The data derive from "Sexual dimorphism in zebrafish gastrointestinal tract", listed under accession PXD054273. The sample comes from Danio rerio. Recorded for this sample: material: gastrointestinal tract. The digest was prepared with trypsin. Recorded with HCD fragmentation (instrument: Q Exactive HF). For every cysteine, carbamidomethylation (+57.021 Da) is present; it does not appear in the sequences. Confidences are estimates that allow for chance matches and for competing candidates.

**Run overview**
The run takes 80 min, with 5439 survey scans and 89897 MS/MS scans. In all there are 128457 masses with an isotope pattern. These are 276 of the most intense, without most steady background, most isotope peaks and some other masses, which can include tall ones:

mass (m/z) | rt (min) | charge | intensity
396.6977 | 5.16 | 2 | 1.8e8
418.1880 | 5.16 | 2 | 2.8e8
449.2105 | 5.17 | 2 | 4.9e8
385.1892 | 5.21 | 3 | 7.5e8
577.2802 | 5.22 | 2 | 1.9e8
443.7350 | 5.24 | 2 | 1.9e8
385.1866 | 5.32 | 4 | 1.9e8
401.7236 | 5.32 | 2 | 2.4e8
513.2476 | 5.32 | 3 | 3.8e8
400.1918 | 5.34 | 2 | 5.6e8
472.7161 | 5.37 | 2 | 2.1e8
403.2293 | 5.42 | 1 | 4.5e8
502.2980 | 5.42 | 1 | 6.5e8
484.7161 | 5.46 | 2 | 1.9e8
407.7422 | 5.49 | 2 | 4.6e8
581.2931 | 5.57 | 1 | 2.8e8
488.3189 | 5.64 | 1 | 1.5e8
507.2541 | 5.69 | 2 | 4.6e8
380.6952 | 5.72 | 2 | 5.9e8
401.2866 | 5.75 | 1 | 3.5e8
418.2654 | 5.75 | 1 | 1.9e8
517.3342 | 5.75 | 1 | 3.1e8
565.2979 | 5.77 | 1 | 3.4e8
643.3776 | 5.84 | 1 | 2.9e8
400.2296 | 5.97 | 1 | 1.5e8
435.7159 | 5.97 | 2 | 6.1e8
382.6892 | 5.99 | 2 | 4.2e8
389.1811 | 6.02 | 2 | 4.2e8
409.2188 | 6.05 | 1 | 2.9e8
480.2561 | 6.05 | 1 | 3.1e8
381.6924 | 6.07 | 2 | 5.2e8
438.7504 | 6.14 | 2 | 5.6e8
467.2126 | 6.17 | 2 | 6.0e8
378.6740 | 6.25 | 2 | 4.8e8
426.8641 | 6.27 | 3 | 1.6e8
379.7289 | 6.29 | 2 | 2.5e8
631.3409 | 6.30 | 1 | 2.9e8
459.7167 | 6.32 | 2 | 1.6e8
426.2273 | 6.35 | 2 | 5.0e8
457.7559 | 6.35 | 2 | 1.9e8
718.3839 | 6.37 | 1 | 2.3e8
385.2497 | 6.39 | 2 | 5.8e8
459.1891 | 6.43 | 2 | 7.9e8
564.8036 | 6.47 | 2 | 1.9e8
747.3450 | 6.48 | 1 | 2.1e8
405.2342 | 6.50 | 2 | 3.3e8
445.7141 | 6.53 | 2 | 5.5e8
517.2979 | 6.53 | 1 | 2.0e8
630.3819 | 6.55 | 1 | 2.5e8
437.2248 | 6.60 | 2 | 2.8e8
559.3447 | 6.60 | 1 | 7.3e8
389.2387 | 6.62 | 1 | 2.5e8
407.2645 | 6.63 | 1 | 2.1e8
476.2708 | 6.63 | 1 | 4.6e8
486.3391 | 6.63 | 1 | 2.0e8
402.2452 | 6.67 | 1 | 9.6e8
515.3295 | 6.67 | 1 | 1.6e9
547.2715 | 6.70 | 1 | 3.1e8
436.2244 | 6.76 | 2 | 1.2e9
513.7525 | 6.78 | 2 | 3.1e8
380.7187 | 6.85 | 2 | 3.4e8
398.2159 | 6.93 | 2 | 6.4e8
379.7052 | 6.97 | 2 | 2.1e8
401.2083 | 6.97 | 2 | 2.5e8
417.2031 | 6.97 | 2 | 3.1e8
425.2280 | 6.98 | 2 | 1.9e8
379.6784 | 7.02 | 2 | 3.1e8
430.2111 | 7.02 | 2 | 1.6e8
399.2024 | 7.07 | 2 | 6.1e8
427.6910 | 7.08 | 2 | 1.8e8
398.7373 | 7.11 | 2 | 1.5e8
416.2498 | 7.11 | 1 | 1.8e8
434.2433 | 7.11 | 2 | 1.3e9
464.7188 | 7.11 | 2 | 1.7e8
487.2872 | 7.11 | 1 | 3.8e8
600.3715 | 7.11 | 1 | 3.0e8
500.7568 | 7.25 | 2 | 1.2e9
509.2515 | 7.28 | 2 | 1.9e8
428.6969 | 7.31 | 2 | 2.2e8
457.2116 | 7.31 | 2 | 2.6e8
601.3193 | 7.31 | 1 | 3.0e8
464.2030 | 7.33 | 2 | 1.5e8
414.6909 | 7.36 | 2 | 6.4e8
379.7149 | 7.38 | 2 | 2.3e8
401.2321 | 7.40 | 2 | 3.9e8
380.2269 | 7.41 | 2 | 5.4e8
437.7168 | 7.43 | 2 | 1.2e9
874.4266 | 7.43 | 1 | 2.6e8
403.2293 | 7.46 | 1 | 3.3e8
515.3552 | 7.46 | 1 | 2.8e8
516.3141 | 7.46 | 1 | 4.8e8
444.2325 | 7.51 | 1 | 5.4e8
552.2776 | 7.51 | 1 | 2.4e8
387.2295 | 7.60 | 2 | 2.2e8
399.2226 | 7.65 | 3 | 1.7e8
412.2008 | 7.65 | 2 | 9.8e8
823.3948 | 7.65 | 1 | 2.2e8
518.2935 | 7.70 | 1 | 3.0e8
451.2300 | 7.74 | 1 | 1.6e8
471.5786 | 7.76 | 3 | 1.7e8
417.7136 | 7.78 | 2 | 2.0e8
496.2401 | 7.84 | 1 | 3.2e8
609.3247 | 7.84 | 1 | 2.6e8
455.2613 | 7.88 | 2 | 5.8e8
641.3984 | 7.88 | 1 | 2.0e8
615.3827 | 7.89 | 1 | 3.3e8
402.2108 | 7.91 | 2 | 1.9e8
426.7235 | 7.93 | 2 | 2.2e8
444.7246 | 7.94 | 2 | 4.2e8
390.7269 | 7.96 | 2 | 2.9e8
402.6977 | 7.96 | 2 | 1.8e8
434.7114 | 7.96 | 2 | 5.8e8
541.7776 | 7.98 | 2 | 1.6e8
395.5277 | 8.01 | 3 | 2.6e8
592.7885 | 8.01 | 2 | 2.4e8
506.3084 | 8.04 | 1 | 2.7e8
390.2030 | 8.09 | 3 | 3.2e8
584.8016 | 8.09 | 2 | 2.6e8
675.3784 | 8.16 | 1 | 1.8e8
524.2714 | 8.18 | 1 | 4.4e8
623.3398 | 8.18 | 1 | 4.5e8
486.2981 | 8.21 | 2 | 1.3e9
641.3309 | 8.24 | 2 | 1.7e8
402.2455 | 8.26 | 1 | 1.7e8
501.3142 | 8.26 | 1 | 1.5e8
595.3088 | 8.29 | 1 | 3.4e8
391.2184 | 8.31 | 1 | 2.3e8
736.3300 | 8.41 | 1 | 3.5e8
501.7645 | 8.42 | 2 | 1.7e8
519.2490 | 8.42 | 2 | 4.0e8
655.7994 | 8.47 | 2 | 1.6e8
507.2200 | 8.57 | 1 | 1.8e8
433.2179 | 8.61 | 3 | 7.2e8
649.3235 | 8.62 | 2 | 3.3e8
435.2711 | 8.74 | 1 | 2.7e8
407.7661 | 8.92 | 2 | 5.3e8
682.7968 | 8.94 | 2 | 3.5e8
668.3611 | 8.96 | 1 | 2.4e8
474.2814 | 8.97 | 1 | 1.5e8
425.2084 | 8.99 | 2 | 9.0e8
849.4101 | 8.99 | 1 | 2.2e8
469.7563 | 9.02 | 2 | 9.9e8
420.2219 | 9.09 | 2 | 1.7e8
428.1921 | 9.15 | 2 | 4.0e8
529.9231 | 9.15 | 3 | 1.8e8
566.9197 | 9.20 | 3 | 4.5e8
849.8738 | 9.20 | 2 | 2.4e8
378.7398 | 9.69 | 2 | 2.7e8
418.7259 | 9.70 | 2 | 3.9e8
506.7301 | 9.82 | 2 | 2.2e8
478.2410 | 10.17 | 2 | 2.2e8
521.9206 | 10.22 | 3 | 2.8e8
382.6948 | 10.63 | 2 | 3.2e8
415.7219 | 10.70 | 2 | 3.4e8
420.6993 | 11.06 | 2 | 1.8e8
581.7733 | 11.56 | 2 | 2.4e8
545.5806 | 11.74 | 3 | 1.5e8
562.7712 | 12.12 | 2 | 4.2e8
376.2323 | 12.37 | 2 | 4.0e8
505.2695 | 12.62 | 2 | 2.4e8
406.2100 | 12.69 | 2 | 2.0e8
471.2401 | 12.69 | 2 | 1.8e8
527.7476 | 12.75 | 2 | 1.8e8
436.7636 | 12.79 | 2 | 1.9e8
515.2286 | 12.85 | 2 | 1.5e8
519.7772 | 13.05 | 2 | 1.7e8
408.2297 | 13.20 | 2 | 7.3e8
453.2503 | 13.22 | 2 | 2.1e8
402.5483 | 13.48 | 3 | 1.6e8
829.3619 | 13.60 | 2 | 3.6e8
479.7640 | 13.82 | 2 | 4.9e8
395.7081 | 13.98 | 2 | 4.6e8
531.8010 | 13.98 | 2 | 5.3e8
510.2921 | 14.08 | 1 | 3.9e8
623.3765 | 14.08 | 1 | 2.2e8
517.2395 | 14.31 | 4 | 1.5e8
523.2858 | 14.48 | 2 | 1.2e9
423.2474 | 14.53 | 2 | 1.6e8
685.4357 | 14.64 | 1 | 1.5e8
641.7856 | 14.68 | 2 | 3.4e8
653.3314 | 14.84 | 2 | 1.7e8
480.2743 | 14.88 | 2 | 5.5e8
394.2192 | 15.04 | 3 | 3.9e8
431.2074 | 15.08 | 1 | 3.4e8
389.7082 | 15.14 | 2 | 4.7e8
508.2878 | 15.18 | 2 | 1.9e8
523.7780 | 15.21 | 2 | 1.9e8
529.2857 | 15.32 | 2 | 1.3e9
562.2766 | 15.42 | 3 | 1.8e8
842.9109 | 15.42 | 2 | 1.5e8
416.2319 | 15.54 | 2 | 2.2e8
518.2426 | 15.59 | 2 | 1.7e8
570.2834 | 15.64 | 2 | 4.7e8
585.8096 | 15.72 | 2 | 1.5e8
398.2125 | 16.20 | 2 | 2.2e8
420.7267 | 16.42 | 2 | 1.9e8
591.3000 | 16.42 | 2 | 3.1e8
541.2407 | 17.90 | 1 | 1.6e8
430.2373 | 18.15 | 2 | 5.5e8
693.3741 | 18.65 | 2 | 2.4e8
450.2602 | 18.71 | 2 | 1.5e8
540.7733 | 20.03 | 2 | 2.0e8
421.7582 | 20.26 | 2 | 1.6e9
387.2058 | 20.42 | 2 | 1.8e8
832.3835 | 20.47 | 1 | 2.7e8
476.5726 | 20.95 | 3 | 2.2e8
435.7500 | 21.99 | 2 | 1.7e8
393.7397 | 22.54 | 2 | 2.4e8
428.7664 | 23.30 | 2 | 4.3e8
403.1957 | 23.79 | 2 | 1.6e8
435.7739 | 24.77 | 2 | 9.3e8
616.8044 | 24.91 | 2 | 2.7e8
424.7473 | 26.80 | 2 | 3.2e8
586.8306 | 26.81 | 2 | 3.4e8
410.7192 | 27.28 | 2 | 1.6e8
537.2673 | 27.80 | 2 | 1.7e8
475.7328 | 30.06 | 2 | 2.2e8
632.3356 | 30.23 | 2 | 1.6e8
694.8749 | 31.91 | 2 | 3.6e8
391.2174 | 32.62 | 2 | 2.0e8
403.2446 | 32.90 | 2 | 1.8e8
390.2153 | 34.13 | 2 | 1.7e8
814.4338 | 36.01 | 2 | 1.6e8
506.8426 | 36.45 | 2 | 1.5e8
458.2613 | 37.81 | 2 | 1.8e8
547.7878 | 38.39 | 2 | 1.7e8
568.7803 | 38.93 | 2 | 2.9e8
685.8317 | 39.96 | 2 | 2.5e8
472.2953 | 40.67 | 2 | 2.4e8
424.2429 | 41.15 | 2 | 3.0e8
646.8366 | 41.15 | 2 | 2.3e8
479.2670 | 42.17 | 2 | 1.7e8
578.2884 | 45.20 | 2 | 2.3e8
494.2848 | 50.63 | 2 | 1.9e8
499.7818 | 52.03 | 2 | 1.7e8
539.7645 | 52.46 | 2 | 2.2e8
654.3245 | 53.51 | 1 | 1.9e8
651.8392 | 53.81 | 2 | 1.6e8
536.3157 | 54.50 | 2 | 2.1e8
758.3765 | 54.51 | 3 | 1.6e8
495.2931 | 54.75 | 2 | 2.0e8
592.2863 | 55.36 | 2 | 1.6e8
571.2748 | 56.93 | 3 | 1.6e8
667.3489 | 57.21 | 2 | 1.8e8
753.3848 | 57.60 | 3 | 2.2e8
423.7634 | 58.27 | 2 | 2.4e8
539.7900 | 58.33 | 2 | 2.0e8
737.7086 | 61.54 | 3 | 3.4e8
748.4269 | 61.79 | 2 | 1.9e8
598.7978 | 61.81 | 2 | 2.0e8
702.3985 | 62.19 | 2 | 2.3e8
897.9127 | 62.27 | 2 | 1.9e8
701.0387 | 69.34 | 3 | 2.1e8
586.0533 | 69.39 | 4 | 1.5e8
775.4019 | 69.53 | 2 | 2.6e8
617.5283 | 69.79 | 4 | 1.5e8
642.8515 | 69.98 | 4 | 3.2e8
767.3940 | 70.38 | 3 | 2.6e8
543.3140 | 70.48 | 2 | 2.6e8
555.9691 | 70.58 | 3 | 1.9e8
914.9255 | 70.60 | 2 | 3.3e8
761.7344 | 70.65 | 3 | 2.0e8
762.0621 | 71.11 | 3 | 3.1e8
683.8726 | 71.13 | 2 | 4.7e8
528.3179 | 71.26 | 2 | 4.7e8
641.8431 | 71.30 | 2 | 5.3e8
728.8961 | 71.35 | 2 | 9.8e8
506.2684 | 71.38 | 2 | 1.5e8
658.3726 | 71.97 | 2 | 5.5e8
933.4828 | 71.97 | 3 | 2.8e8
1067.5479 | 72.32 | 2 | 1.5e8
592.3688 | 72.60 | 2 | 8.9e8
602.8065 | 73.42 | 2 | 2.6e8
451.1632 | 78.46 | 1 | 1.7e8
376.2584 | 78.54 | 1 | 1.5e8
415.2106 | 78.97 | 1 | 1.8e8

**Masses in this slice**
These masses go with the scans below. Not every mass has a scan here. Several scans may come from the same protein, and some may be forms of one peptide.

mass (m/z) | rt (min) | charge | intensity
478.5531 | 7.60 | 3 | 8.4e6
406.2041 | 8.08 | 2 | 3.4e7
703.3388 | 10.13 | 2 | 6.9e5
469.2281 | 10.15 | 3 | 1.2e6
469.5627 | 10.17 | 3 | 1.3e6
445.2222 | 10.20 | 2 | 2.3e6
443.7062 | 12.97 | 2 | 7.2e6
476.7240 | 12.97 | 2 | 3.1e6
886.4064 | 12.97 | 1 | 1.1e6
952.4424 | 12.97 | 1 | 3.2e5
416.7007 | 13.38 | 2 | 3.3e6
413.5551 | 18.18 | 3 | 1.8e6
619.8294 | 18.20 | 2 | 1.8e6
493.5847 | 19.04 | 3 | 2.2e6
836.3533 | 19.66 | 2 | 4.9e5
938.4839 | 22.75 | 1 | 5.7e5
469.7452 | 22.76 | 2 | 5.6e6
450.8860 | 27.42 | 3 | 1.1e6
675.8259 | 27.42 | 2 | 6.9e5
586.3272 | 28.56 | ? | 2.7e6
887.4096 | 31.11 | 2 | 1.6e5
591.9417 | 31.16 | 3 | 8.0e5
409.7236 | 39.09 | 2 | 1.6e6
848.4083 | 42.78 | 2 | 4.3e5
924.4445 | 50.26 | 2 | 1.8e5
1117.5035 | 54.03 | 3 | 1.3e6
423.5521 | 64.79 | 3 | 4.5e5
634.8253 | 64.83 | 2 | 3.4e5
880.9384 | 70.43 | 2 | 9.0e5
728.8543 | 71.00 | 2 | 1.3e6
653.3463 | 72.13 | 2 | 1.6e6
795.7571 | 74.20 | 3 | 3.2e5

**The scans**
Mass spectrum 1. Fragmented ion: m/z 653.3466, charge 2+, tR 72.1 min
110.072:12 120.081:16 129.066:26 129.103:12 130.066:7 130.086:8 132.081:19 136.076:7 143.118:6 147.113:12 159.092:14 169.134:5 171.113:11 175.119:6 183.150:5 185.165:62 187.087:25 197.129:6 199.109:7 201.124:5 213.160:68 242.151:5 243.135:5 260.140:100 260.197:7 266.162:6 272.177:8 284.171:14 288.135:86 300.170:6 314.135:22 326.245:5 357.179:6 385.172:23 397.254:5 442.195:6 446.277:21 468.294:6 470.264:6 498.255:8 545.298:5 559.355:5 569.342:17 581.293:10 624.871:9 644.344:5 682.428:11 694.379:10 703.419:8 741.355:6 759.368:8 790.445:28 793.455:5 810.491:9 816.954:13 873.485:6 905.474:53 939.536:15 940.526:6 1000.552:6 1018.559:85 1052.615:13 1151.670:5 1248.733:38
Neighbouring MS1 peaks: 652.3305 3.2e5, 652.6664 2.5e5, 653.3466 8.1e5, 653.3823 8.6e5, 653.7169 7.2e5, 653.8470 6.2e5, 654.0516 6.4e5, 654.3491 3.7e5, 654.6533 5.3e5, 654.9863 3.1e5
Ranking:
#1 TWLDSGSIWLK (0.99)
From: Lactase/phlorizin hydrolase isoform X1 (lct, A0A8M9QKD0)
Fragment ions:
m/z 129.103: y1-H2O
m/z 130.086: y1-NH3
m/z 147.113: y1
m/z 159.092: imm W
m/z 201.124: int. SI
m/z 260.140: a2
m/z 260.197: y2
m/z 272.177: int. WL-CO
m/z 288.135: b2
m/z 300.170: int. WL
m/z 446.277: y3
m/z 559.355: y4
m/z 644.344: precursor-H2O^2
m/z 703.419: y6
m/z 790.445: y7
m/z 905.474: y8
m/z 1000.552: y9-H2O
m/z 1018.559: y9
Further peaks fit a co-eluting peptide: IVLPTDAPVLEQITALHK, 3+, precursor 653.38. Ions: b2 213.160, y2 284.171, b3 326.245, y3 397.254, y4 468.294, y5 569.342, y6 682.428, y9 1052.615, y11 1248.733

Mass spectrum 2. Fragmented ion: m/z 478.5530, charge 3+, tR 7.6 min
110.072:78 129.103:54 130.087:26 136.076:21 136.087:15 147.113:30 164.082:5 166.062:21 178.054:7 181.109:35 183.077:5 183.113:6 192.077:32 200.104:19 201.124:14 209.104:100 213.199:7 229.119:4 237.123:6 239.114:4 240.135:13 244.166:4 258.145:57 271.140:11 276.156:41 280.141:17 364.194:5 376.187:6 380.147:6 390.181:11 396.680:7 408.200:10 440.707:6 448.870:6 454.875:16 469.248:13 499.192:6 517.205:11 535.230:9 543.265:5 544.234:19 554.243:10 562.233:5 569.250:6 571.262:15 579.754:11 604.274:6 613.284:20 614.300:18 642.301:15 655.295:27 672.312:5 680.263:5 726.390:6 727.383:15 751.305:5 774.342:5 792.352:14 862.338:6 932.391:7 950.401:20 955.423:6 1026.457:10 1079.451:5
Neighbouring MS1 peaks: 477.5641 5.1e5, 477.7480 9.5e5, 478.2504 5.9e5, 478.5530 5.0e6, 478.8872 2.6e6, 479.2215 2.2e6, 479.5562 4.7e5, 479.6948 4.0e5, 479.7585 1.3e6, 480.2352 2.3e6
Ranking:
#1 AHAQAYHTYDEK (0.99)
From: Lactase/phlorizin hydrolase isoform X1 (lct, A0A8M9QKD0)
Fragment ions:
m/z 110.072: imm H
m/z 129.103: y1-H2O
m/z 130.087: y1-NH3
m/z 136.076: imm Y
m/z 147.113: y1
m/z 181.109: a2
m/z 200.104: int. AQ
m/z 209.104: b2
m/z 239.114: int. HT
m/z 258.145: y2-H2O
m/z 271.140: int. AQA
m/z 276.156: y2
m/z 280.141: b3
m/z 380.147: int. TYD
m/z 390.181: b7^2
m/z 396.680: y6^2
m/z 408.200: b4
m/z 440.707: b8^2
m/z 454.875: y11^3
m/z 517.205: int. HTYD
m/z 554.243: y4
m/z 569.250: y9-NH3^2
m/z 579.754: b10^2
m/z 604.274: y10-H2O^2
m/z 613.284: y10^2
m/z 642.301: b6
m/z 655.295: y5
m/z 774.342: y6-H2O
m/z 792.352: y6
m/z 955.423: y7
m/z 1026.457: y8

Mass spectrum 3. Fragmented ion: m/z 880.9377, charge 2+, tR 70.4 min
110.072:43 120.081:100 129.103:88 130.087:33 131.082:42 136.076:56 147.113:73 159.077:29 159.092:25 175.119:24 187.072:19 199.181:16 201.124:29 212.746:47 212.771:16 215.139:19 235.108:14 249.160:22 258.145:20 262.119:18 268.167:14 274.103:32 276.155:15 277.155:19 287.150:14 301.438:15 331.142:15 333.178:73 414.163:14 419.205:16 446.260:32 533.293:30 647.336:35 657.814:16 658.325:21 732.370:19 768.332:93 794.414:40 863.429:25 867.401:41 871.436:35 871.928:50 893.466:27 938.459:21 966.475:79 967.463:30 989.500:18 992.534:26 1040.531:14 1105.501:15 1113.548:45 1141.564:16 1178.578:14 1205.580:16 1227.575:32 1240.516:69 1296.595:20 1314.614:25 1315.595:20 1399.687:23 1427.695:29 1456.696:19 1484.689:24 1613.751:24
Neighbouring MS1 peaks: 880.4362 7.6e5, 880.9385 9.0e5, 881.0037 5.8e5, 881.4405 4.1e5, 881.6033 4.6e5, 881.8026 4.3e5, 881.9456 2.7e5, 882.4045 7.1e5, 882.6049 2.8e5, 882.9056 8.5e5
Ranking:
#1 FRDYADVVFNSLGEK at M+1 (0.99)
From: Lactase/phlorizin hydrolase isoform X1 (lct, A0A8M9QKD0)
Fragment ions:
m/z 120.081: imm F
m/z 129.103: y1-H2O
m/z 130.087: y1-NH3
m/z 136.076: imm Y
m/z 147.113: y1
m/z 159.077: int. AD-CO
m/z 187.072: int. AD
m/z 201.124: int. SL
m/z 235.108: int. YA
m/z 258.145: y2-H2O
m/z 262.119: int. FN
m/z 276.155: y2
m/z 287.150: b2-NH3
m/z 333.178: y3
m/z 419.205: b3
m/z 446.260: y4
m/z 533.293: y5
m/z 647.336: y6
m/z 657.814: b11^2
m/z 768.332: b6
m/z 794.414: y7
m/z 867.401: b7
m/z 871.436: precursor-H2O^2
m/z 871.928: precursor-NH3^2
m/z 893.466: y8
m/z 966.475: b8
m/z 992.534: y9
m/z 1113.548: b9
m/z 1227.575: b10
m/z 1296.595: b11-H2O
m/z 1314.614: b11
m/z 1427.695: b12
m/z 1456.696: y13
m/z 1484.689: b13
m/z 1613.751: b14

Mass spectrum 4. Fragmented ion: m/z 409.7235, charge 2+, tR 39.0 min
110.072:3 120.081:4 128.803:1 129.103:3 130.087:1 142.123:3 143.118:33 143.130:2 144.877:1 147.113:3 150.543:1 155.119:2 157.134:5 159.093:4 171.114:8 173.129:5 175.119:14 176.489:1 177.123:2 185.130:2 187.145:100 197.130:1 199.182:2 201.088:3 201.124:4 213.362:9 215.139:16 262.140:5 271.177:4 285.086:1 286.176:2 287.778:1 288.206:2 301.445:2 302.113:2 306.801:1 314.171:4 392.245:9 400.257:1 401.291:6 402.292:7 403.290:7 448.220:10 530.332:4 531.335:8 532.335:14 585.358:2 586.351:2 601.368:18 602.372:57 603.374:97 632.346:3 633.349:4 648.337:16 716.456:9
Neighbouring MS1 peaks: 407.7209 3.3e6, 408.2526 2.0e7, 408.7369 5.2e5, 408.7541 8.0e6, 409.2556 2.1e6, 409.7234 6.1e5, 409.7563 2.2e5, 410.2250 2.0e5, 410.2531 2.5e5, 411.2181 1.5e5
Ranking:
#1 GLSIWDK (0.55)
#2 other (0.45)
From: Lactase/phlorizin hydrolase isoform X1 (lct, A0A8M9QKD0), if the peptide is right
Fragment ions:
m/z 129.103: y1-H2O
m/z 130.087: y1-NH3
m/z 143.118: a2
m/z 147.113: y1
m/z 159.093: imm W
m/z 171.114: b2
m/z 262.140: y2
m/z 448.220: y3
m/z 648.337: y5
Further peaks fit a co-eluting peptide: TLAELIR, 2+, precursor 408.25. Ions: y1 175.119, b2 215.139, b3 286.176, y2 288.206, y3 401.291, y4 530.332, y5 601.368

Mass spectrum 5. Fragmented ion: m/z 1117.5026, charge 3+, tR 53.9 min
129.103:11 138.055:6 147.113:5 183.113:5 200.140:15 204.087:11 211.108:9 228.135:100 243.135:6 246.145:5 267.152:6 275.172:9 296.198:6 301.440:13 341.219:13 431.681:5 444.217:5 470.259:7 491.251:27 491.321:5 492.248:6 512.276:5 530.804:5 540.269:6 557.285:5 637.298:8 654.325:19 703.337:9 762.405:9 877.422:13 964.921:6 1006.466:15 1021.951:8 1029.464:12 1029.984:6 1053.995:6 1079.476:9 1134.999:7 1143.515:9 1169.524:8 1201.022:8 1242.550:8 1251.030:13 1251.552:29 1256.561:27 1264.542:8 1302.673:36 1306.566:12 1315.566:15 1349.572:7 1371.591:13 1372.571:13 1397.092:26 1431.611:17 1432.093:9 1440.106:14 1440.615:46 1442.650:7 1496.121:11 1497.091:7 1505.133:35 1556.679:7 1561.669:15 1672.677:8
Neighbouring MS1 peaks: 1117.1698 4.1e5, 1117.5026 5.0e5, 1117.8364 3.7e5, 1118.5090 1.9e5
Ranking:
#1 LNIESYQTDQDIEKDN[+0.9840]ADSYEDTAVSEQK at M+1 (0.85)
#2 other (0.15)
From: Lactase/phlorizin hydrolase isoform X1 (lct, A0A8M9QKD0)
Fragment ions:
m/z 129.103: y1-H2O
m/z 147.113: y1
m/z 200.140: a2
m/z 211.108: b2-NH3
m/z 228.135: b2
m/z 243.135: int. IE
m/z 275.172: y2
m/z 341.219: b3
m/z 470.259: b4
m/z 491.251: y4
m/z 540.269: b5-NH3
m/z 557.285: b5
m/z 703.337: b6-NH3
m/z 762.405: y7
m/z 877.422: y8
m/z 1006.466: y9
m/z 1021.951: y18^2
m/z 1079.476: y19^2
m/z 1134.999: y20-NH3^2
m/z 1143.515: y20^2
m/z 1169.524: y10
m/z 1201.022: y21^2
m/z 1242.550: y22-H2O^2
m/z 1251.552: y22^2
m/z 1256.561: y11
m/z 1306.566: y23-H2O^2
m/z 1315.566: y23^2
m/z 1371.591: y12
m/z 1397.092: y24^2
m/z 1431.611: y25-H2O^2
m/z 1432.093: y25-NH3^2
m/z 1440.615: y25^2
m/z 1442.650: y13
m/z 1496.121: y26-H2O^2
m/z 1505.133: y26^2
m/z 1561.669: y27^2
m/z 1672.677: y15

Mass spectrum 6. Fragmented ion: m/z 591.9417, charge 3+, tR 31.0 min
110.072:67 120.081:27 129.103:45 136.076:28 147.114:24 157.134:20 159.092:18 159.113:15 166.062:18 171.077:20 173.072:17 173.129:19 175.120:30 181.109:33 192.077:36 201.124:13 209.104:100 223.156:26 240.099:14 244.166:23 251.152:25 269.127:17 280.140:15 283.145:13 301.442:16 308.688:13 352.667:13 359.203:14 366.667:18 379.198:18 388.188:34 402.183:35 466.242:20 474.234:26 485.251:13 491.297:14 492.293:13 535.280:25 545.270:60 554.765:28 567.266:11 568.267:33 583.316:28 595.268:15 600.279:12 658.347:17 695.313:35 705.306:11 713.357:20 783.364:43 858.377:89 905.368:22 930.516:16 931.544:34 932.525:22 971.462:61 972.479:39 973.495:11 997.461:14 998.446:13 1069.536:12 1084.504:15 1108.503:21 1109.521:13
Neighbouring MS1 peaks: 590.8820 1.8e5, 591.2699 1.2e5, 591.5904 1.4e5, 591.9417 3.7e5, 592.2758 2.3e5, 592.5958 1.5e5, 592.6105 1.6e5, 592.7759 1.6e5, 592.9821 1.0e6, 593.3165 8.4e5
Ranking:
#1 AHAEAWHLYNDQYR (0.99)
From: Lactase/phlorizin hydrolase isoform X1 (lct, A0A8M9QKD0)
Fragment ions:
m/z 110.072: imm H
m/z 136.076: imm Y
m/z 159.092: imm W
m/z 175.120: y1
m/z 181.109: a2
m/z 209.104: b2
m/z 280.140: b3
m/z 402.183: b7^2
m/z 466.242: y3
m/z 554.765: y8^2
m/z 568.267: y13^3
m/z 695.313: y5
m/z 783.364: y12^2
m/z 858.377: y6
m/z 971.462: y7

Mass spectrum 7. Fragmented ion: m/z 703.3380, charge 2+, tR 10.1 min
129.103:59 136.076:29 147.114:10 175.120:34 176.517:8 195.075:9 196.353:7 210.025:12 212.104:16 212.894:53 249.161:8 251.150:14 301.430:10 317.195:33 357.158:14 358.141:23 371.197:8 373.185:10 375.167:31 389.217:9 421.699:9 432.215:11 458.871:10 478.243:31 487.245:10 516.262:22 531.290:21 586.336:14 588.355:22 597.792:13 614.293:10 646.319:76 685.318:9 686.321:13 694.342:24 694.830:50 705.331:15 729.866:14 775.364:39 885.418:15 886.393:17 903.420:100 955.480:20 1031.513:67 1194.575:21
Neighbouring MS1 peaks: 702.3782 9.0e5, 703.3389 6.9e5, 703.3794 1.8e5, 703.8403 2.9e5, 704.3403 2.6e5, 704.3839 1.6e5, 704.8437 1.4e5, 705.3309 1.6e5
Ranking:
#1 NPYKQEDVDAAR (0.99)
From: Lactase/phlorizin hydrolase isoform X1 (lct, A0A8M9QKD0)
Fragment ions:
m/z 136.076: imm Y
m/z 175.120: y1
m/z 195.075: b2-NH3
m/z 212.104: b2
m/z 317.195: y3
m/z 357.158: b3-H2O
m/z 358.141: b3-NH3
m/z 375.167: b3
m/z 389.217: int. PYK
m/z 516.262: y9^2
m/z 531.290: y5
m/z 597.792: y10^2
m/z 614.293: b5-NH3
m/z 646.319: y6
m/z 694.342: precursor-H2O^2
m/z 694.830: precursor-NH3^2
m/z 775.364: y7
m/z 885.418: y8-H2O
m/z 886.393: y8-NH3
m/z 903.420: y8
m/z 1031.513: y9
m/z 1194.575: y10

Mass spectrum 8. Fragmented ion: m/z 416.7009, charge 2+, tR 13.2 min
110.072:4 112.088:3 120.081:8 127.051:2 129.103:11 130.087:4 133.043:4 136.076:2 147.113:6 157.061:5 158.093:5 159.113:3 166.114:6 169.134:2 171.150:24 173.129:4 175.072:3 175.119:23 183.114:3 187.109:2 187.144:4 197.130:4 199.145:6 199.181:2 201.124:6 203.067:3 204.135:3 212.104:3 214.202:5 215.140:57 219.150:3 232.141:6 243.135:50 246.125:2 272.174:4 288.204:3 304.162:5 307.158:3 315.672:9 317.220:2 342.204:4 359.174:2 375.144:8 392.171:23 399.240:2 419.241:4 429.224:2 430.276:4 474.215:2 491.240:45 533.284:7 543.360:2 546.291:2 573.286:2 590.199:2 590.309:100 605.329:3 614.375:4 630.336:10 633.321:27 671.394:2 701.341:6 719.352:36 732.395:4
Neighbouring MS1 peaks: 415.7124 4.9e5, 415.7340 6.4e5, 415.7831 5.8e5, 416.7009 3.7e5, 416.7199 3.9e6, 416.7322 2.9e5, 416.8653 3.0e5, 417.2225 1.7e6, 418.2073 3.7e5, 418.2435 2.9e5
Ranking:
#1 SDPNFPR (0.90)
From: Lactase/phlorizin hydrolase isoform X1 (lct, A0A8M9QKD0)
Fragment ions:
m/z 112.088: imm R-NH3
m/z 120.081: imm F
m/z 158.093: y1-NH3
m/z 175.072: a2
m/z 175.119: y1
m/z 203.067: b2
m/z 272.174: y2
m/z 307.158: y5-NH3^2
m/z 315.672: y5^2
m/z 419.241: y3
m/z 533.284: y4
m/z 630.336: y5

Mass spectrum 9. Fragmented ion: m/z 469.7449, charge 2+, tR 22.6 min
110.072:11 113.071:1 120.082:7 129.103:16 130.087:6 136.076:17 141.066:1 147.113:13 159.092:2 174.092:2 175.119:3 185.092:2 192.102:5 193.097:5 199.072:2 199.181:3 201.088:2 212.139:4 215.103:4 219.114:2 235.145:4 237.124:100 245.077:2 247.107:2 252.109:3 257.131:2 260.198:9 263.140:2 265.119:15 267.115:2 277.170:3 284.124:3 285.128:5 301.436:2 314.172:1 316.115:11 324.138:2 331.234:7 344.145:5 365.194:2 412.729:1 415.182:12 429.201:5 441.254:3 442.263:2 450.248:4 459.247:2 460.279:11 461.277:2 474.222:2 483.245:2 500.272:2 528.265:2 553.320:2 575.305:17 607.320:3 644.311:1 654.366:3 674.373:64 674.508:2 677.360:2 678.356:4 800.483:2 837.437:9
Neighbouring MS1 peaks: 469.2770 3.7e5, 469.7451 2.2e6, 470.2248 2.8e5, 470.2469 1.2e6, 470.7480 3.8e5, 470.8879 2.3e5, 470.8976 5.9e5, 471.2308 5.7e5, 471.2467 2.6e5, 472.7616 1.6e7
Ranking:
#1 TYVDEALK (0.99)
From: Lactase/phlorizin hydrolase isoform X1 (lct, A0A8M9QKD0)
Fragment ions:
m/z 129.103: y1-H2O
m/z 130.087: y1-NH3
m/z 136.076: imm Y
m/z 147.113: y1
m/z 201.088: int. EA
m/z 215.103: int. VD
m/z 235.145: int. YV-CO
m/z 237.124: a2
m/z 245.077: int. DE
m/z 247.107: b2-H2O
m/z 260.198: y2
m/z 263.140: int. YV
m/z 265.119: b2
m/z 314.172: int. EAL
m/z 316.115: int. DEA
m/z 331.234: y3
m/z 344.145: int. VDE
m/z 415.182: int. VDEA
m/z 429.201: int. DEAL
m/z 442.263: y4-H2O
m/z 460.279: y4
m/z 575.305: y5
m/z 674.373: y6
m/z 837.437: y7

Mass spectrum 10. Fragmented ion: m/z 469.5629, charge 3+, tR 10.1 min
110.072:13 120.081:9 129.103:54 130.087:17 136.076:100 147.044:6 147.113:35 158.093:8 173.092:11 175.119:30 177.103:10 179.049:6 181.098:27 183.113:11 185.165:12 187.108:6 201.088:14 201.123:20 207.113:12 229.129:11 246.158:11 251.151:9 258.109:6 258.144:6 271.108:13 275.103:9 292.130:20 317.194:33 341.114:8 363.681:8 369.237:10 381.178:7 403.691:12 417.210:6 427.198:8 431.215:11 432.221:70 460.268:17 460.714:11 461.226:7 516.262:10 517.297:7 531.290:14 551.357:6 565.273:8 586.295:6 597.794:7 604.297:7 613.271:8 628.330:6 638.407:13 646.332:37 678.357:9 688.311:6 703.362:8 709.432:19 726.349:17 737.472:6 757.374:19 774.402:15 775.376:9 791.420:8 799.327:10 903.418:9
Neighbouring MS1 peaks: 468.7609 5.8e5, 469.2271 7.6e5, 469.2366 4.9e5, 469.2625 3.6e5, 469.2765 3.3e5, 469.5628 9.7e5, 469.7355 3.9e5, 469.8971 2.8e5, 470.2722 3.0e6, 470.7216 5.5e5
Ranking:
#1 NPYKQEDVDAAR at M+1 (0.99)
From: Lactase/phlorizin hydrolase isoform X1 (lct, A0A8M9QKD0)
Fragment ions:
m/z 136.076: imm Y
m/z 158.093: y1-NH3
m/z 175.119: y1
m/z 229.129: y2-NH3
m/z 246.158: y2
m/z 258.109: int. DAA
m/z 317.194: y3
m/z 431.215: y11^3
m/z 432.221: y4
m/z 516.262: y9^2
m/z 531.290: y5
m/z 597.794: y10^2
m/z 903.418: y8

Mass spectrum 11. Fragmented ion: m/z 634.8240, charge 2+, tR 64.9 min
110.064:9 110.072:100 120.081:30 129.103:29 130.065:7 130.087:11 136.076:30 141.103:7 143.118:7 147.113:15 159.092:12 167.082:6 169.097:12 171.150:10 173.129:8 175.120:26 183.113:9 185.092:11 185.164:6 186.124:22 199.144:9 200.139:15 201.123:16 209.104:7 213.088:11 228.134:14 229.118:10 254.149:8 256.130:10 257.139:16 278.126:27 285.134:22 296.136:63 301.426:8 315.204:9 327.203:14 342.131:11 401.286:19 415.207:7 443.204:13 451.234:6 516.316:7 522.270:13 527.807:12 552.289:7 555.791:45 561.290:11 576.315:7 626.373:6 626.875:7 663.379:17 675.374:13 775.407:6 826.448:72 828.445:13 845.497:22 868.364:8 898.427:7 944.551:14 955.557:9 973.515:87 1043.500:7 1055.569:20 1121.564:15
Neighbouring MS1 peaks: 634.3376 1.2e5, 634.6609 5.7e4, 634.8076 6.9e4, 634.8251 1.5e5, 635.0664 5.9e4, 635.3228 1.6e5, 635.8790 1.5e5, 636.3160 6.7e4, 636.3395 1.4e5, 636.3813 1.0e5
Ranking:
#1 SAHFYFDIIR (0.99)
From: Lactase/phlorizin hydrolase isoform X1 (lct, A0A8M9QKD0)
Fragment ions:
m/z 110.072: imm H
m/z 120.081: imm F
m/z 136.076: imm Y
m/z 175.120: y1
m/z 201.123: int. DI-CO
m/z 209.104: int. AH
m/z 229.118: int. DI
m/z 257.139: int. HF-CO
m/z 278.126: b3-H2O
m/z 285.134: int. HF
m/z 296.136: b3
m/z 401.286: y3
m/z 415.207: a4
m/z 443.204: b4
m/z 516.316: y4
m/z 555.791: y8^2
m/z 663.379: y5
m/z 826.448: y6
m/z 868.364: b7
m/z 973.515: y7

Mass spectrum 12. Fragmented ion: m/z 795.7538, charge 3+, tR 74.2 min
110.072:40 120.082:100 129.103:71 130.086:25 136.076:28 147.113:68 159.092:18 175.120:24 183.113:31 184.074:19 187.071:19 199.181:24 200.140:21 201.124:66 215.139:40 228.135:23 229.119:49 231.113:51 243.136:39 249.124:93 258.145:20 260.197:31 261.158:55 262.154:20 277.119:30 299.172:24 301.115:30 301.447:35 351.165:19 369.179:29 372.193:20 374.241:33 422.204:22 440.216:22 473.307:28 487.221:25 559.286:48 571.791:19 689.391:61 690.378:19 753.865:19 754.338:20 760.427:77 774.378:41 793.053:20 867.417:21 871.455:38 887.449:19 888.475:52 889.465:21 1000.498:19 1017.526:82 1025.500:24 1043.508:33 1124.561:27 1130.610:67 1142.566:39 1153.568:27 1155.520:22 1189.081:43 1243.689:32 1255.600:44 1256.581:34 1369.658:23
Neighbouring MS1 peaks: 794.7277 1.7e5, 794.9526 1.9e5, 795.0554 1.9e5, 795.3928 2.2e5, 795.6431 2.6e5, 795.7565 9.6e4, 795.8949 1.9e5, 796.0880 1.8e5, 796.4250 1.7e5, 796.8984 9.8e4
Ranking:
#1 EVGTAIDQATGVILEQATDVLNK (0.99)
From: Atlastin-3 isoform X1 (atl3, A0AC58H670)
Fragment ions:
m/z 129.103: y1-H2O
m/z 130.086: y1-NH3
m/z 147.113: y1
m/z 200.140: int. LN-CO
m/z 201.124: a2
m/z 215.139: int. LE-CO
m/z 228.135: int. LN
m/z 229.119: b2
m/z 243.136: int. LE
m/z 258.145: a3
m/z 261.158: y2
m/z 369.179: b4-H2O
m/z 374.241: y3
m/z 440.216: b5-H2O
m/z 473.307: y4
m/z 689.391: y6
m/z 760.427: y7
m/z 867.417: b9-H2O
m/z 871.455: y8-NH3
m/z 888.475: y8
m/z 1000.498: y9-NH3
m/z 1017.526: y9
m/z 1025.500: b11-H2O
m/z 1043.508: b11
m/z 1124.561: b12-H2O
m/z 1130.610: y10
m/z 1142.566: b12
m/z 1243.689: y11

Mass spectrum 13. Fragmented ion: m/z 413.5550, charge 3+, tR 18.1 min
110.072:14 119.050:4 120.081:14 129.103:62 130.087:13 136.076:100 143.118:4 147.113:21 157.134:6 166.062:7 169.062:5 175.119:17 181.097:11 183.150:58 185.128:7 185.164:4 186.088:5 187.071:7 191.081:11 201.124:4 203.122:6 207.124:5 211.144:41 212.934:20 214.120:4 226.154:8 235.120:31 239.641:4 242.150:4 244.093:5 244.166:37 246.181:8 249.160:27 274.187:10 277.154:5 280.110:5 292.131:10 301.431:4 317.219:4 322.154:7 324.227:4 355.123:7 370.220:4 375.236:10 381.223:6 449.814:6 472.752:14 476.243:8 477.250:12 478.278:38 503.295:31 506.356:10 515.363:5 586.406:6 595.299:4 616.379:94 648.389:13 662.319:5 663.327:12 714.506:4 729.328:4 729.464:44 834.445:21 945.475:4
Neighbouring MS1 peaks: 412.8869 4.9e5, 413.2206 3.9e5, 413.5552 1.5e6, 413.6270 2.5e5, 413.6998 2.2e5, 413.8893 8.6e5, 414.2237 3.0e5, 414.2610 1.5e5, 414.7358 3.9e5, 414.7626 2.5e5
Ranking:
#1 IYQGEGLPHPK (0.99)
From: Atlastin-3 isoform X1 (atl3, A0AC58H670)
Fragment ions:
m/z 110.072: imm H
m/z 129.103: y1-H2O
m/z 130.087: y1-NH3
m/z 136.076: imm Y
m/z 147.113: y1
m/z 226.154: y2-H2O
m/z 239.641: y4^2
m/z 244.093: int. GEG
m/z 244.166: y2
m/z 249.160: a2
m/z 277.154: b2
m/z 381.223: y3
m/z 472.752: y9-H2O^2
m/z 478.278: y4
m/z 648.389: y6
m/z 834.445: y8
m/z 945.475: y9-NH3

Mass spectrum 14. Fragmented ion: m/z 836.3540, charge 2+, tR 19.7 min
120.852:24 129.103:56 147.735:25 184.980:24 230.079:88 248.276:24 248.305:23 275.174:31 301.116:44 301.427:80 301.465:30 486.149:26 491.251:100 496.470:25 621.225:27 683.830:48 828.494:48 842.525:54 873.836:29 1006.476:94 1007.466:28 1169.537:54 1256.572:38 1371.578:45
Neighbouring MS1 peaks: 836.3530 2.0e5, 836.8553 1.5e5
Ranking:
#1 DNADSYEDTAVSEQK (0.99)
From: Lactase/phlorizin hydrolase isoform X1 (lct, A0A8M9QKD0)
Fragment ions:
m/z 129.103: y1-H2O
m/z 230.079: b2
m/z 275.174: y2
m/z 301.116: b3
m/z 486.149: b5-NH3
m/z 491.251: y4
m/z 1006.476: y9
m/z 1169.537: y10
m/z 1256.572: y11
m/z 1371.578: y12

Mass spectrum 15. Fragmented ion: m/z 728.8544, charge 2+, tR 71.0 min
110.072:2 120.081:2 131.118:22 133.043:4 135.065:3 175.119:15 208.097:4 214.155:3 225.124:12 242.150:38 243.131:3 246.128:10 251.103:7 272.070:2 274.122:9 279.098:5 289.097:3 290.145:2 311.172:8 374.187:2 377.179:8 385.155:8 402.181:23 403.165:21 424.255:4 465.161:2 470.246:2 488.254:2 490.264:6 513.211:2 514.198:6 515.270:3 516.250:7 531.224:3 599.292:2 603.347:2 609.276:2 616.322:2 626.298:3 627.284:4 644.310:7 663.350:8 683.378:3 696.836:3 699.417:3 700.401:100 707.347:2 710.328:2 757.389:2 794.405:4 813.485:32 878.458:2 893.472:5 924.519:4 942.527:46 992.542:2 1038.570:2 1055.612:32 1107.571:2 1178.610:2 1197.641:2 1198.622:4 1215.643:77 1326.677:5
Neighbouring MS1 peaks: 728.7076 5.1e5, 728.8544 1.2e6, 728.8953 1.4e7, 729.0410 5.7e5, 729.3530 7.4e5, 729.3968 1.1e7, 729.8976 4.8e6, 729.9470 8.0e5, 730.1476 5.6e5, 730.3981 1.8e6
Ranking:
#1 DYADVVFNSLGEK (0.90)
From: Lactase/phlorizin hydrolase isoform X1 (lct, A0A8M9QKD0)
Fragment ions:
m/z 120.081: imm F
m/z 251.103: a2
m/z 279.098: b2
m/z 465.161: b4
m/z 794.405: y7
m/z 893.472: y8
m/z 992.542: y9
m/z 1107.571: y10
m/z 1178.610: y11
Further peaks fit a co-eluting peptide: LQCLEIPILSDR, 2+, precursor 728.89. Ions: y1 175.119, b2 242.150, y2 290.145, y3 377.179, b3 402.181, y4 490.264, y5 603.347, b5 644.310, y6 700.401, b6 757.389, y7 813.485, y8 942.527, y9 1055.612, y10 1215.643

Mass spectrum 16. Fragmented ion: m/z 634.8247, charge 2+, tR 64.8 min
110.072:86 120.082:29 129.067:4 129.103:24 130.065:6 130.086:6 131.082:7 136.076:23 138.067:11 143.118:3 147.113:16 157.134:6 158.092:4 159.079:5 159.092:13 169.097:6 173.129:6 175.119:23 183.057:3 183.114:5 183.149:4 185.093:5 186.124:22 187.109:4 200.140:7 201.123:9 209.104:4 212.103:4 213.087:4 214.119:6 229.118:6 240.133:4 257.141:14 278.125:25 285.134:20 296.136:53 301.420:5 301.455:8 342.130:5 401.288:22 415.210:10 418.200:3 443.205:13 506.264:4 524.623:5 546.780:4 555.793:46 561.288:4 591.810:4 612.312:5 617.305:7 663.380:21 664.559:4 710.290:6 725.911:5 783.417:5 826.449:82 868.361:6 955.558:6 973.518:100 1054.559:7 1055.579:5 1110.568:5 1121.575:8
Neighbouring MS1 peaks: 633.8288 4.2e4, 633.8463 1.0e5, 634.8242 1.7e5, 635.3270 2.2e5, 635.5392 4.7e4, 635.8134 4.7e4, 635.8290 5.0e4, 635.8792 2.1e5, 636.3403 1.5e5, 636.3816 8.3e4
The same precursor as scan 11 and at about the same time. Shared peaks include that scan's b4, b7, y1, y3, y5, y6, y7 and y8^2.
Ranking:
#1 SAHFYFDIIR (0.99)
From: Lactase/phlorizin hydrolase isoform X1 (lct, A0A8M9QKD0)
Fragment ions:
m/z 110.072: imm H
m/z 120.082: imm F
m/z 131.082: a2
m/z 136.076: imm Y
m/z 158.092: y1-NH3
m/z 159.079: b2
m/z 175.119: y1
m/z 201.123: int. DI-CO
m/z 209.104: int. AH
m/z 229.118: int. DI
m/z 257.141: int. HF-CO
m/z 278.125: b3-H2O
m/z 285.134: int. HF
m/z 296.136: b3
m/z 401.288: y3
m/z 415.210: a4
m/z 443.205: b4
m/z 546.780: y8-H2O^2
m/z 555.793: y8^2
m/z 663.380: y5
m/z 826.449: y6
m/z 868.361: b7
m/z 973.518: y7
m/z 1110.568: y8

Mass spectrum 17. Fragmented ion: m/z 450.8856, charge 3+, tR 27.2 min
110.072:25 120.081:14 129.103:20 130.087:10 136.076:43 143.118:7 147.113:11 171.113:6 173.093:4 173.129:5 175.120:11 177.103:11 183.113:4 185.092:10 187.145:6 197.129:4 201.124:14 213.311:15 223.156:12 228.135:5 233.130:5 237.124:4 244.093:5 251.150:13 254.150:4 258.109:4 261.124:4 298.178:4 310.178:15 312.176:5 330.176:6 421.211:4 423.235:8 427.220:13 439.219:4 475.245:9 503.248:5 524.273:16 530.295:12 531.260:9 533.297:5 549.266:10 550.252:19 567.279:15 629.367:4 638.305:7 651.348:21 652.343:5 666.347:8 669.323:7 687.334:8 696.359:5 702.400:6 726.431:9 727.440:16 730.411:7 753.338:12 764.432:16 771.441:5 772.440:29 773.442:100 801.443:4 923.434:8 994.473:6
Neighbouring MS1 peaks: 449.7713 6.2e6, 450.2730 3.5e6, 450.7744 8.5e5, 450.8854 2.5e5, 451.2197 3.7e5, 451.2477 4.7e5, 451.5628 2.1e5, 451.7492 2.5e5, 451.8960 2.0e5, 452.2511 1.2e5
Ranking:
#1 INEAGLDYYHR (0.99)
From: Lactase/phlorizin hydrolase isoform X1 (lct, A0A8M9QKD0)
Fragment ions:
m/z 110.072: imm H
m/z 136.076: imm Y
m/z 175.120: y1
m/z 228.135: b2
m/z 312.176: y2
m/z 475.245: y3
m/z 638.305: y4
m/z 753.338: y5
m/z 923.434: y7
m/z 994.473: y8

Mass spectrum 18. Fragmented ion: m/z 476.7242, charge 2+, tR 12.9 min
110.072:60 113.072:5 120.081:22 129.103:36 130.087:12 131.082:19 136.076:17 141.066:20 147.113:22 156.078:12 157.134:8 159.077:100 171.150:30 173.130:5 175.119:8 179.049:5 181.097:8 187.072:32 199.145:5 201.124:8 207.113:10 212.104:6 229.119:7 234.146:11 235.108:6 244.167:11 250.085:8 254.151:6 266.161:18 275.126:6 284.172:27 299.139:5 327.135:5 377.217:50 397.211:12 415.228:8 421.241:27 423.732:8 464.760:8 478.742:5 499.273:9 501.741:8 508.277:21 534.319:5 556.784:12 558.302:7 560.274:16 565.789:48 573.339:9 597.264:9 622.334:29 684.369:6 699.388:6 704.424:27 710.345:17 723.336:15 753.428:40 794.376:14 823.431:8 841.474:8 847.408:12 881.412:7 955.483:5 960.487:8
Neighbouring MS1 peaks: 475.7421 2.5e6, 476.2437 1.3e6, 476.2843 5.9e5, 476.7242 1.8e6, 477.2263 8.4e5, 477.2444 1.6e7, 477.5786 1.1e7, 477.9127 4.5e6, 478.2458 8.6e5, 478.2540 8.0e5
Ranking:
#1 ASAYYYSK (0.99)
From: Lactase/phlorizin hydrolase isoform X1 (lct, A0A8M9QKD0)
Fragment ions:
m/z 129.103: y1-H2O
m/z 130.087: y1-NH3
m/z 131.082: a2
m/z 136.076: imm Y
m/z 141.066: b2-H2O
m/z 147.113: y1
m/z 159.077: b2
m/z 212.104: b3-H2O
m/z 234.146: y2
m/z 397.211: y3
m/z 560.274: y4
m/z 723.336: y5
m/z 794.376: y6
m/z 881.412: y7

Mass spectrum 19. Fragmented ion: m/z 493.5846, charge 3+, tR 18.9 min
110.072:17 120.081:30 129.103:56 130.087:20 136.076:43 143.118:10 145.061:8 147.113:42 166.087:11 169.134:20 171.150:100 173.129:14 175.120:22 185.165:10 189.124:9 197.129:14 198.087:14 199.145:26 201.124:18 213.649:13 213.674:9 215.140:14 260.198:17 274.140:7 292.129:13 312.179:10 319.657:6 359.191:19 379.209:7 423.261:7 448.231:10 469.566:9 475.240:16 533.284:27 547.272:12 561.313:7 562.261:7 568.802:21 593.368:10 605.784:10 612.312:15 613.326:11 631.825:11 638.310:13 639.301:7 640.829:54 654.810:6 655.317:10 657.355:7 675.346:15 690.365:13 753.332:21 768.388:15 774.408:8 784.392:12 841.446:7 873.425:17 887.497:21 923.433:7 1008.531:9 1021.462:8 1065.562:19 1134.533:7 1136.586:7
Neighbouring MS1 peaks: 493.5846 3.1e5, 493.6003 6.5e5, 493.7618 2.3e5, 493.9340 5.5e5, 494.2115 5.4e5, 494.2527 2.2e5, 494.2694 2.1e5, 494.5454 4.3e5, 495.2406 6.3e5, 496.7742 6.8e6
Against scan 17, the neutral mass is about 128.10 Da heavier. Shared peaks include that scan's y1, y2, y3, y4, y5 and y7.
Ranking:
#1 KINEAGLDYYHR (0.99)
From: Lactase/phlorizin hydrolase isoform X1 (lct, A0A8M9QKD0)
Fragment ions:
m/z 110.072: imm H
m/z 136.076: imm Y
m/z 175.120: y1
m/z 312.179: y2
m/z 319.657: y4^2
m/z 475.240: y3
m/z 562.261: y9^2
m/z 613.326: b6
m/z 638.310: y4
m/z 753.332: y5
m/z 841.446: b8
m/z 923.433: y7

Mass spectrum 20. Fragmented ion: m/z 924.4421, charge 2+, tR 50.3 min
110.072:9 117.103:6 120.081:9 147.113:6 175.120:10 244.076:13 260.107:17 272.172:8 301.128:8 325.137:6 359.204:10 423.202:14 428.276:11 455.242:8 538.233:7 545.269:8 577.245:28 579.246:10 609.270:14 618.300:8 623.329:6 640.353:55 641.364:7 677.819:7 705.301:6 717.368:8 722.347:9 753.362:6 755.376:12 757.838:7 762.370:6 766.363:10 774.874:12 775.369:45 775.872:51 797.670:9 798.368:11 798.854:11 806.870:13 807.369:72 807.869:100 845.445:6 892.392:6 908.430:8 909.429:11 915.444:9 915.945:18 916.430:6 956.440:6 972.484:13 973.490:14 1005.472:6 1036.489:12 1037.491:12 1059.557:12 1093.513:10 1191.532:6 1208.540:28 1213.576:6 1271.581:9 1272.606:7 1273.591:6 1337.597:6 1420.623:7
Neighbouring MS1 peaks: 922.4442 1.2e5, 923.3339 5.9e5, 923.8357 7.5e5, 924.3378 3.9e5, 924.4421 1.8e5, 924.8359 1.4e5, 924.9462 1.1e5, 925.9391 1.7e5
Ranking:
#1 FGLHYVNFDDPDRPR (0.99)
From: Lactase/phlorizin hydrolase isoform X1 (lct, A0A8M9QKD0)
Fragment ions:
m/z 110.072: imm H
m/z 120.081: imm F
m/z 175.120: y1
m/z 272.172: y2
m/z 428.276: y3
m/z 455.242: b4
m/z 618.300: b5
m/z 623.329: y5-NH3
m/z 640.353: y5
m/z 717.368: b6
m/z 755.376: y6
m/z 915.444: precursor-H2O^2
m/z 915.945: precursor-NH3^2
m/z 1093.513: b9
m/z 1208.540: b10
m/z 1213.576: y10-NH3
m/z 1420.623: b12

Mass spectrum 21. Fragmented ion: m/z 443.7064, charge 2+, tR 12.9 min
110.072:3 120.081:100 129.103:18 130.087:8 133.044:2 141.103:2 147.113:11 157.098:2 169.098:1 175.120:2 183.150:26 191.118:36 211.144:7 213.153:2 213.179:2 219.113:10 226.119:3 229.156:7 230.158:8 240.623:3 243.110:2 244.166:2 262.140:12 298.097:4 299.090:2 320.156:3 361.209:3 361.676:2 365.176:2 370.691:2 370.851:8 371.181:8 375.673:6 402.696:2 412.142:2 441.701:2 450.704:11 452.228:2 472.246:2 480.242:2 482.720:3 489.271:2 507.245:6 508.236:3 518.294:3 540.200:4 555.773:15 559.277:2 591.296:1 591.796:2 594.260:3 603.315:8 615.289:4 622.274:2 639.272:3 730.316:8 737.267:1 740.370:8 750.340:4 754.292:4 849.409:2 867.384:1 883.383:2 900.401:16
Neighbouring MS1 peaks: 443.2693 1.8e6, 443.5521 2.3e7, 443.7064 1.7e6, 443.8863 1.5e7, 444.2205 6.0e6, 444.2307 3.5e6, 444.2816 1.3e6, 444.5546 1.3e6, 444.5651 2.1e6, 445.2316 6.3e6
Ranking:
#1 GVDYYNR (0.90)
From: Lactase/phlorizin hydrolase isoform X1 (lct, A0A8M9QKD0)
Fragment ions:
m/z 129.103: a2
m/z 157.098: b2
m/z 175.120: y1
m/z 452.228: y3
m/z 615.289: y4
m/z 730.316: y5

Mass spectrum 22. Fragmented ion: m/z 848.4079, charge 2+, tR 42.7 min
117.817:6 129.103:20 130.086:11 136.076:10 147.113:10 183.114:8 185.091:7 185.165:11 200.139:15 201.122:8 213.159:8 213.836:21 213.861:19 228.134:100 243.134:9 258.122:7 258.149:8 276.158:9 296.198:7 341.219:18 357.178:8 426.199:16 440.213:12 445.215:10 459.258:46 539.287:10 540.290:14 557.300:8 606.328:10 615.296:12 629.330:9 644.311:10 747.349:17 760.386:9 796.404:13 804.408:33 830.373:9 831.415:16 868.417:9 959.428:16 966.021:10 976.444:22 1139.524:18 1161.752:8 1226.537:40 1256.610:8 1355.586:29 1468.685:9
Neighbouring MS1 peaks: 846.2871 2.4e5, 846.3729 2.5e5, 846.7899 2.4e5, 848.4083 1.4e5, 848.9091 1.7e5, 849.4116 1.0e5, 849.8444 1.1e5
Ranking:
#1 LNIESYQTDQDIEK (0.99)
From: Lactase/phlorizin hydrolase isoform X1 (lct, A0A8M9QKD0)
Fragment ions:
m/z 129.103: y1-H2O
m/z 130.086: y1-NH3
m/z 136.076: imm Y
m/z 147.113: y1
m/z 200.139: a2
m/z 228.134: b2
m/z 243.134: int. IE
m/z 258.149: y2-H2O
m/z 276.158: y2
m/z 341.219: b3
m/z 357.178: int. NIE
m/z 539.287: b5-H2O
m/z 557.300: b5
m/z 615.296: y5-NH3
m/z 747.349: y6
m/z 830.373: y7-H2O
m/z 959.428: y8-NH3
m/z 976.444: y8
m/z 1139.524: y9
m/z 1226.537: y10
m/z 1355.586: y11
m/z 1468.685: y12

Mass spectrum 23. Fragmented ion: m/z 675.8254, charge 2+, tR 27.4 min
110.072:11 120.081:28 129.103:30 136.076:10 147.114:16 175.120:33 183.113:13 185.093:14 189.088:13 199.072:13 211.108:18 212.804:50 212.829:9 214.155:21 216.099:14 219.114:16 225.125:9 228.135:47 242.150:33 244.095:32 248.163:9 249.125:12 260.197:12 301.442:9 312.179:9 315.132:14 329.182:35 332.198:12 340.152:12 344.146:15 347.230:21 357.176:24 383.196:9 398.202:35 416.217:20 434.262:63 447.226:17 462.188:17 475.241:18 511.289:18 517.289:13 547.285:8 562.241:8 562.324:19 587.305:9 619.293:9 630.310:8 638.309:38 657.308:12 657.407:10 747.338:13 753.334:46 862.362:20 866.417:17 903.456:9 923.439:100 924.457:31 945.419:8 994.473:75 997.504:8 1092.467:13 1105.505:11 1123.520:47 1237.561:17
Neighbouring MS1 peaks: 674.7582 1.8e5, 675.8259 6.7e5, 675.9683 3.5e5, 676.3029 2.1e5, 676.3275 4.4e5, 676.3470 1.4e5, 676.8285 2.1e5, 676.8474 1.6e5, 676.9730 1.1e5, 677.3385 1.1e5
The same neutral mass as scan 17, at another charge and at about the same time. Shared peaks include that scan's b2, y1, y2, y3, y4, y5, y7 and y8.
Ranking:
#1 INEAGLDYYHR (0.99)
From: Lactase/phlorizin hydrolase isoform X1 (lct, A0A8M9QKD0)
Fragment ions:
m/z 110.072: imm H
m/z 136.076: imm Y
m/z 175.120: y1
m/z 211.108: b2-NH3
m/z 216.099: int. NE-CO
m/z 228.135: b2
m/z 242.150: int. AGL
m/z 244.095: int. NE
m/z 312.179: y2
m/z 315.132: int. NEA
m/z 329.182: a3
m/z 340.152: b3-NH3
m/z 357.176: b3
m/z 475.241: y3
m/z 619.293: y10^2
m/z 638.309: y4
m/z 753.334: y5
m/z 866.417: y6
m/z 923.439: y7
m/z 994.473: y8
m/z 1105.505: y9-H2O
m/z 1123.520: y9
m/z 1237.561: y10

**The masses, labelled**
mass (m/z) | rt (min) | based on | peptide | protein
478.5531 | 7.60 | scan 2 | AHAQAYHTYDEK | lct
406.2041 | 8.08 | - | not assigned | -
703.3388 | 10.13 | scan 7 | NPYKQEDVDAAR | lct
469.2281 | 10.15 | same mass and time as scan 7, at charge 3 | NPYKQEDVDAAR | lct
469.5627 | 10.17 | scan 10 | NPYKQEDVDAAR at M+1 | lct
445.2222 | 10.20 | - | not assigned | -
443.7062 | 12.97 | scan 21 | GVDYYNR | lct
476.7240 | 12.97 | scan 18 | ASAYYYSK | lct
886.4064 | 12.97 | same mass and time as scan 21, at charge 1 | GVDYYNR | lct
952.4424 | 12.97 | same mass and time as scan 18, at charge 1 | ASAYYYSK | lct
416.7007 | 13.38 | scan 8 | SDPNFPR | lct
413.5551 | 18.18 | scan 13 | IYQGEGLPHPK | atl3
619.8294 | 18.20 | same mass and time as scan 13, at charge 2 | IYQGEGLPHPK | atl3
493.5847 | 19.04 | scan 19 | KINEAGLDYYHR | lct
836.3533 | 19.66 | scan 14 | DNADSYEDTAVSEQK | lct
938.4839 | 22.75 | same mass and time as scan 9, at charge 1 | TYVDEALK | lct
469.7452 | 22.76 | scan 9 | TYVDEALK | lct
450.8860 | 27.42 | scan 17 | INEAGLDYYHR | lct
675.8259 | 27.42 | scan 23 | INEAGLDYYHR | lct
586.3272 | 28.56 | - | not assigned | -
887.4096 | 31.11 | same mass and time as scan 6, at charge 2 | AHAEAWHLYNDQYR | lct
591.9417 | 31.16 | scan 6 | AHAEAWHLYNDQYR | lct
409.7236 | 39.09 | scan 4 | GLSIWDK (uncertain) | lct, if the peptide is right
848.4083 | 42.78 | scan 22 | LNIESYQTDQDIEK | lct
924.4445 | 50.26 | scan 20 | FGLHYVNFDDPDRPR | lct
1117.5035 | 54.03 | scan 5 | LNIESYQTDQDIEKDN[+0.9840]ADSYEDTAVSEQK at M+1 | lct
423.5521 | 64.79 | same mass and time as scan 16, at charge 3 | SAHFYFDIIR | lct
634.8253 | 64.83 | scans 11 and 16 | SAHFYFDIIR | lct
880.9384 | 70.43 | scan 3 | FRDYADVVFNSLGEK at M+1 | lct
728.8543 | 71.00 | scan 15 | DYADVVFNSLGEK | lct
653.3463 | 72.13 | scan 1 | TWLDSGSIWLK | lct
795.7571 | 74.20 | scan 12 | EVGTAIDQATGVILEQATDVLNK | atl3

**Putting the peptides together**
- Scans 1, 2, 3, 5, 6, 7, 8, 9, 10, 11, 14, 15, 16, 17, 18, 19, 20, 21, 22 and 23: 17 peptides of Lactase/phlorizin hydrolase isoform X1 (lct, A0A8M9QKD0). These scans cover residues 778-792, 796-803, 958-964, 1062-1073, 1183-1211, 1259-1266, 1316-1325, 1429-1440, 1480-1494, 1539-1552, 1572-1583, 1676-1686 and 1780-1786 of its 1898 residues. Scan 4 may belong here too.
- Scans 12 and 13: 2 peptides of Atlastin-3 isoform X1 (atl3, A0AC58H670). These scans cover residues 309-319 and 476-498 of its 513 residues.